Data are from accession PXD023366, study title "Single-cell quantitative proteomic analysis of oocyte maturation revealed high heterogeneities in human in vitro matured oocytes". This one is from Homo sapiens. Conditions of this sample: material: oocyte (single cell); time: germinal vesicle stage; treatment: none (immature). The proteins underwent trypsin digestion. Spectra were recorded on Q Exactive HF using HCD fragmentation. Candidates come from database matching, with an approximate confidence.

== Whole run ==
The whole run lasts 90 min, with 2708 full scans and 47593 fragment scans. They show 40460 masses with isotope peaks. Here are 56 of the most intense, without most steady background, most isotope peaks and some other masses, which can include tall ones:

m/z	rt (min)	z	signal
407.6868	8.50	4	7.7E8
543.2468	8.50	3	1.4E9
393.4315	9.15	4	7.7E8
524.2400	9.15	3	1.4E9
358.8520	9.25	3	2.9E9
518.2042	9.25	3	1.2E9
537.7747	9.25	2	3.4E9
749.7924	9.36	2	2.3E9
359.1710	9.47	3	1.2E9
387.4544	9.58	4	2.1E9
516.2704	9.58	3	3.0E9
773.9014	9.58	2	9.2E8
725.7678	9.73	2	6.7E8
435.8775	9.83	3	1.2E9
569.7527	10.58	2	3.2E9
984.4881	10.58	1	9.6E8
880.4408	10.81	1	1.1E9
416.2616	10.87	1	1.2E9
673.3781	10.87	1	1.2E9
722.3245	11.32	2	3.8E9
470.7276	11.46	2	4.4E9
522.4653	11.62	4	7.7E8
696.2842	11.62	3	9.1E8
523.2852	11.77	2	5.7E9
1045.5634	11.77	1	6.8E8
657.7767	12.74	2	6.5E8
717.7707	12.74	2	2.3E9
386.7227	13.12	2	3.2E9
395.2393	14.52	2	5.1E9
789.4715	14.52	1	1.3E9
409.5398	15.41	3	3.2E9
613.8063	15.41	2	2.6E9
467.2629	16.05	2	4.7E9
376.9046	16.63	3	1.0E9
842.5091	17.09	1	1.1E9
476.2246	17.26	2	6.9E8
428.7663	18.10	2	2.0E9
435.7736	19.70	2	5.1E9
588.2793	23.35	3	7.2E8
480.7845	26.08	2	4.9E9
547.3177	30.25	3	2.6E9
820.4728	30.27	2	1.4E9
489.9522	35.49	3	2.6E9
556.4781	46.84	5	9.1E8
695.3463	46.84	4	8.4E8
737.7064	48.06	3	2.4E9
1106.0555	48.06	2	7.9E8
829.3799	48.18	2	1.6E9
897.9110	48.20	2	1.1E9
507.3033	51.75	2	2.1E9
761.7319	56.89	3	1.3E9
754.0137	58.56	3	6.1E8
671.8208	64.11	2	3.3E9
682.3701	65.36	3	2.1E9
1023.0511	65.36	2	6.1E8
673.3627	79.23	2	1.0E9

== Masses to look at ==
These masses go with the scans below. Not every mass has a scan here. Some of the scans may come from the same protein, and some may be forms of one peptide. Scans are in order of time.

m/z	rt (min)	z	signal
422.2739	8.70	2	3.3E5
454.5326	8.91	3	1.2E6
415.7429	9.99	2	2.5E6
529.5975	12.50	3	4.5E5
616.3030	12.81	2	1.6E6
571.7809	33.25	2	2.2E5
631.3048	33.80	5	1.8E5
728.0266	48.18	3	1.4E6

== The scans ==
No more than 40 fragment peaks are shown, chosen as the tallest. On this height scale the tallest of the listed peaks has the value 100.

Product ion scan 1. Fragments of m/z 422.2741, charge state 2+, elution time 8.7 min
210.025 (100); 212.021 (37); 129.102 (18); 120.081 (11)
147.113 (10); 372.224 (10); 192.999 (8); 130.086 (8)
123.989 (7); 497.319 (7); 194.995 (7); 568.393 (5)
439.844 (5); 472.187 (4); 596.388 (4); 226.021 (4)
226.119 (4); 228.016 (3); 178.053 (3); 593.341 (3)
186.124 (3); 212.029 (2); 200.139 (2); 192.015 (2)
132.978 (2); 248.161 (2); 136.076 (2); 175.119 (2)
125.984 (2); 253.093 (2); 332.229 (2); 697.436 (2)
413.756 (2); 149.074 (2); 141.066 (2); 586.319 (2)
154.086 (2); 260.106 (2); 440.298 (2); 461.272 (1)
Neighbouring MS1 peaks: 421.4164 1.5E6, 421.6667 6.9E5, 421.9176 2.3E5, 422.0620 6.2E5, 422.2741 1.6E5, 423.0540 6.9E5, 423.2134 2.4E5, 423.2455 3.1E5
Shortlist:
  RILNVTK (probable)
Protein: Transmembrane protein 126A (TMEM126A, Q9H061) (or a close relative)
Marked peaks: 129.102 y1-H2O, 130.086 y1-NH3, 147.113 y1, 248.161 y2, 461.272 y4, 497.319 b4, 568.393 a5, 596.388 b5, 697.436 b6

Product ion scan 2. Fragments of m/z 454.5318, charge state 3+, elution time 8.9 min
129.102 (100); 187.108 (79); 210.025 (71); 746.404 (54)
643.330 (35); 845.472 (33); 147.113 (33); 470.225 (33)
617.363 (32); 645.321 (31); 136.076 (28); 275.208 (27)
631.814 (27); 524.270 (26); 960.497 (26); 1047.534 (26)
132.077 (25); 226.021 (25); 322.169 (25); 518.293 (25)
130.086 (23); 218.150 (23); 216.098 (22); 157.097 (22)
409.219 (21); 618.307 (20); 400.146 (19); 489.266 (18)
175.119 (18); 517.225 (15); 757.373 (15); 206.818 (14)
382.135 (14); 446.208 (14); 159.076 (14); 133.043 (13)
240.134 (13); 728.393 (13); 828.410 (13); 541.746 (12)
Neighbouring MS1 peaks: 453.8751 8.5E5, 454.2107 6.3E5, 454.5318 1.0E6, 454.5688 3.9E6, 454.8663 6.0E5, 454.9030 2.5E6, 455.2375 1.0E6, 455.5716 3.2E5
Shortlist:
  NC(+57.02)MQANPHYAR (confident)
Protein: Cysteine-rich secretory protein LCCL domain-containing 1 (CRISPLD1, Q9H336)
Marked peaks: 133.043 Imm-C(cam), 136.076 Imm-Y, 175.119 y1, 322.169 y5^2+, 409.219 y3, 470.225 y8-NH3^2+, 643.330 y5, 757.373 y6, 828.410 y7
Probable co-eluting peptide: VGGTSDVEVNEKK/3 at m/z 454.57, with 147.113 y1, 157.097 b2, 275.208 y2, 517.225 b6, 518.293 y4, 617.363 y5, 746.404 y6, 845.472 y7, 960.497 y8, 1047.534 y9

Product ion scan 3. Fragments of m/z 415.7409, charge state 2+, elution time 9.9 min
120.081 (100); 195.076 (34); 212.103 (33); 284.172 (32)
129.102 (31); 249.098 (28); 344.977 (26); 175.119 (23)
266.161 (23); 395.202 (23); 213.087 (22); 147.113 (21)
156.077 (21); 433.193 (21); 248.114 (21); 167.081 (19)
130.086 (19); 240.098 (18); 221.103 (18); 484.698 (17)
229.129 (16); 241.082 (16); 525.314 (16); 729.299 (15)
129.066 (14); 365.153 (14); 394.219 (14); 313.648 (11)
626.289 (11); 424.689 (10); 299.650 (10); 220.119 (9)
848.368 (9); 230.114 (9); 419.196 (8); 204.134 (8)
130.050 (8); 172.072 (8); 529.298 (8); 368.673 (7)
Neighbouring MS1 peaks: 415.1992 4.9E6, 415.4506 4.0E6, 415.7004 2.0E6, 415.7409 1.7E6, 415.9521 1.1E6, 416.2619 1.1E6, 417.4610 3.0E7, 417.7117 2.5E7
Shortlist:
  NGIQTIGK (probable)
Protein: Cysteine-rich secretory protein LCCL domain-containing 1 (CRISPLD1, Q9H336)
Marked peaks: 129.102 y1-H2O, 130.086 y1-NH3, 147.113 y1, 172.072 b2, 204.134 y2, 395.202 b4-H2O, 529.298 y5-NH3

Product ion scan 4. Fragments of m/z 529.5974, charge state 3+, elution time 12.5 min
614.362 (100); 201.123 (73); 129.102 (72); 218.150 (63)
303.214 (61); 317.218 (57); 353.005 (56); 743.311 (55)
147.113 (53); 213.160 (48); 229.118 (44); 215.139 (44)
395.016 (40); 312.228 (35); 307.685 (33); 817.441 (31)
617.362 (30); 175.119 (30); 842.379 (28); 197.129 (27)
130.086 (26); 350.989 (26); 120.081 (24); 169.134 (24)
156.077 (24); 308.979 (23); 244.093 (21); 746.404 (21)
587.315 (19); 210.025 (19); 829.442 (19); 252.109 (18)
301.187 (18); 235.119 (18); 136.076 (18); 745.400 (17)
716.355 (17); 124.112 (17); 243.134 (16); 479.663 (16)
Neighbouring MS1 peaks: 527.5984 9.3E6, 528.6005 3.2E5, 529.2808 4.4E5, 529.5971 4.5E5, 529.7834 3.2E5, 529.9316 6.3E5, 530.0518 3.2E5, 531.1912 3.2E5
Shortlist:
  NHGGYVDVMPVDKR (probable)
Protein: Cysteine-rich secretory protein LCCL domain-containing 1 (CRISPLD1, Q9H336)
Marked peaks: 136.076 Imm-Y, 175.119 y1, 252.109 b2, 303.214 y2, 307.685 y5^2+, 614.362 y5, 743.311 b7, 745.400 y6, 842.379 b8

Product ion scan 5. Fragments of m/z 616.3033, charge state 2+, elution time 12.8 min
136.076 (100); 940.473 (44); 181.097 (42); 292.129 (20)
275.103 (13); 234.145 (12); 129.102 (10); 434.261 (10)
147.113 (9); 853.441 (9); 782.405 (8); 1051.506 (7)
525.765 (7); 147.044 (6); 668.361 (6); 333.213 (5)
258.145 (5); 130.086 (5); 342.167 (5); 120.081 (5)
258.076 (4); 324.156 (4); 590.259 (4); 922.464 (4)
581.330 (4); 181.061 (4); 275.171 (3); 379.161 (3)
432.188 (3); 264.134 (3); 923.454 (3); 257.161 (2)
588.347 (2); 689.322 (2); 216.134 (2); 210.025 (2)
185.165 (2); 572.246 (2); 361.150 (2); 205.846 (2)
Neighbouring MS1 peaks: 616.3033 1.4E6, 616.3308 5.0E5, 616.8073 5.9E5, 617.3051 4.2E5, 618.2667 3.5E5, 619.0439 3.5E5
Shortlist:
  YQSANSFTVSK (confident)
Protein: Cysteine-rich secretory protein LCCL domain-containing 1 (CRISPLD1, Q9H336)
Marked peaks: 120.081 Imm-F, 129.102 y1-H2O, 130.086 y1-NH3, 136.076 Imm-Y, 147.113 y1, 216.134 y2-H2O, 234.145 y2, 264.134 a2, 275.103 b2-NH3, 292.129 b2, 333.213 y3, 361.150 b3-H2O, 379.161 b3, 432.188 b4-H2O, 434.261 y4, 525.765 y10-H2O^2+, 581.330 y5, 668.361 y6, 782.405 y7, 853.441 y8, 922.464 y9-H2O, 923.454 y9-NH3, 940.473 y9, 1051.506 y10-NH3

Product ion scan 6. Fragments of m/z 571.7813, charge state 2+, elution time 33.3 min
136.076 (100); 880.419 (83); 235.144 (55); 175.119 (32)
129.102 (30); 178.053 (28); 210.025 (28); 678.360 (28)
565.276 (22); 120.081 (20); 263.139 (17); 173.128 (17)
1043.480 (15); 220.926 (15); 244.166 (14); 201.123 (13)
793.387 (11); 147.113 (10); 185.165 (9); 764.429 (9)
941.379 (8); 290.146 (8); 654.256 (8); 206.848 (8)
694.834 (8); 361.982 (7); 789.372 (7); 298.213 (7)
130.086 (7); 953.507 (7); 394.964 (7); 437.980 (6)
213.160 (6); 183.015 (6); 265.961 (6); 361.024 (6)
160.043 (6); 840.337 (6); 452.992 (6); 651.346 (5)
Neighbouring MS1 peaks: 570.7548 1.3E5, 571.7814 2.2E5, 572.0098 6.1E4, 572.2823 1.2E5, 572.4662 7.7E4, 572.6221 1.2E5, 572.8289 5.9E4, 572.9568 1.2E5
Shortlist:
  VYSDLSSICR (confident)
Protein: Cysteine-rich secretory protein LCCL domain-containing 1 (CRISPLD1, Q9H336)
Marked peaks: 136.076 Imm-Y, 173.128 int(LS-CO), 175.119 y1, 201.123 int(LS), 235.144 a2, 263.139 b2, 565.276 y5, 678.360 y6, 793.387 y7, 880.419 y8, 1043.480 y9

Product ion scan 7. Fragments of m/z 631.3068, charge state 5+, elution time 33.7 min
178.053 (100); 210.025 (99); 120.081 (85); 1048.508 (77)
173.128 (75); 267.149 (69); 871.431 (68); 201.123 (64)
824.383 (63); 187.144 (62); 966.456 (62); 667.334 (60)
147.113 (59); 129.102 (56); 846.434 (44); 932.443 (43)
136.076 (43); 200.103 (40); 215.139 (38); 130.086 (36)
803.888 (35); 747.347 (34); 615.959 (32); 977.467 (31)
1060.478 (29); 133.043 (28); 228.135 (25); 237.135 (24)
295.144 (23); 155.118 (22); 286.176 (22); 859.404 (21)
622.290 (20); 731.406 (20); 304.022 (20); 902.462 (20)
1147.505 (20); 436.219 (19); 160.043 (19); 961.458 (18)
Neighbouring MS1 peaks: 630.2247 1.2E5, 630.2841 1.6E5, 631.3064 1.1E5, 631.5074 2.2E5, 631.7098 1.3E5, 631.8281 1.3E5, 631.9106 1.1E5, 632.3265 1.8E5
Shortlist:
  VTVQAVTC(+57.02)ETTVEQLC(+57.02)PFHKPASHC(+57.02)PR (possible)
Protein: Cysteine-rich secretory protein LCCL domain-containing 1 (CRISPLD1, Q9H336), if the peptide is right
Marked peaks: 120.081 Imm-F, 133.043 Imm-C(cam), 173.128 a2, 201.123 b2, 667.334 y11^2+, 747.347 y12^2+, 803.888 y13^2+, 824.383 y7, 859.404 y14-NH3^2+, 932.443 y15^2+

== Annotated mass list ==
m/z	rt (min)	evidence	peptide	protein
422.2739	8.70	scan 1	RILNVTK	TMEM126A (or a close relative)
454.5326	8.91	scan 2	NC(+57.02)MQANPHYAR	CRISPLD1
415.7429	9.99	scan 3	NGIQTIGK	CRISPLD1
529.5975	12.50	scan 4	NHGGYVDVMPVDKR	CRISPLD1
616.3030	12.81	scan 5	YQSANSFTVSK	CRISPLD1
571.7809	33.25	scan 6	VYSDLSSICR	CRISPLD1
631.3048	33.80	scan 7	VTVQAVTC(+57.02)ETTVEQLC(+57.02)PFHKPASHC(+57.02)PR (uncertain)	CRISPLD1, if the peptide is right
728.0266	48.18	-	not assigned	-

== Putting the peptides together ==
- Scans 2, 3, 4, 5 and 6: 5 peptides of Cysteine-rich secretory protein LCCL domain-containing 1 (CRISPLD1, Q9H336). These scans cover residues 370-388, 421-431, 437-446 and 456-469 of its 500 residues. Scan 7 may belong here too.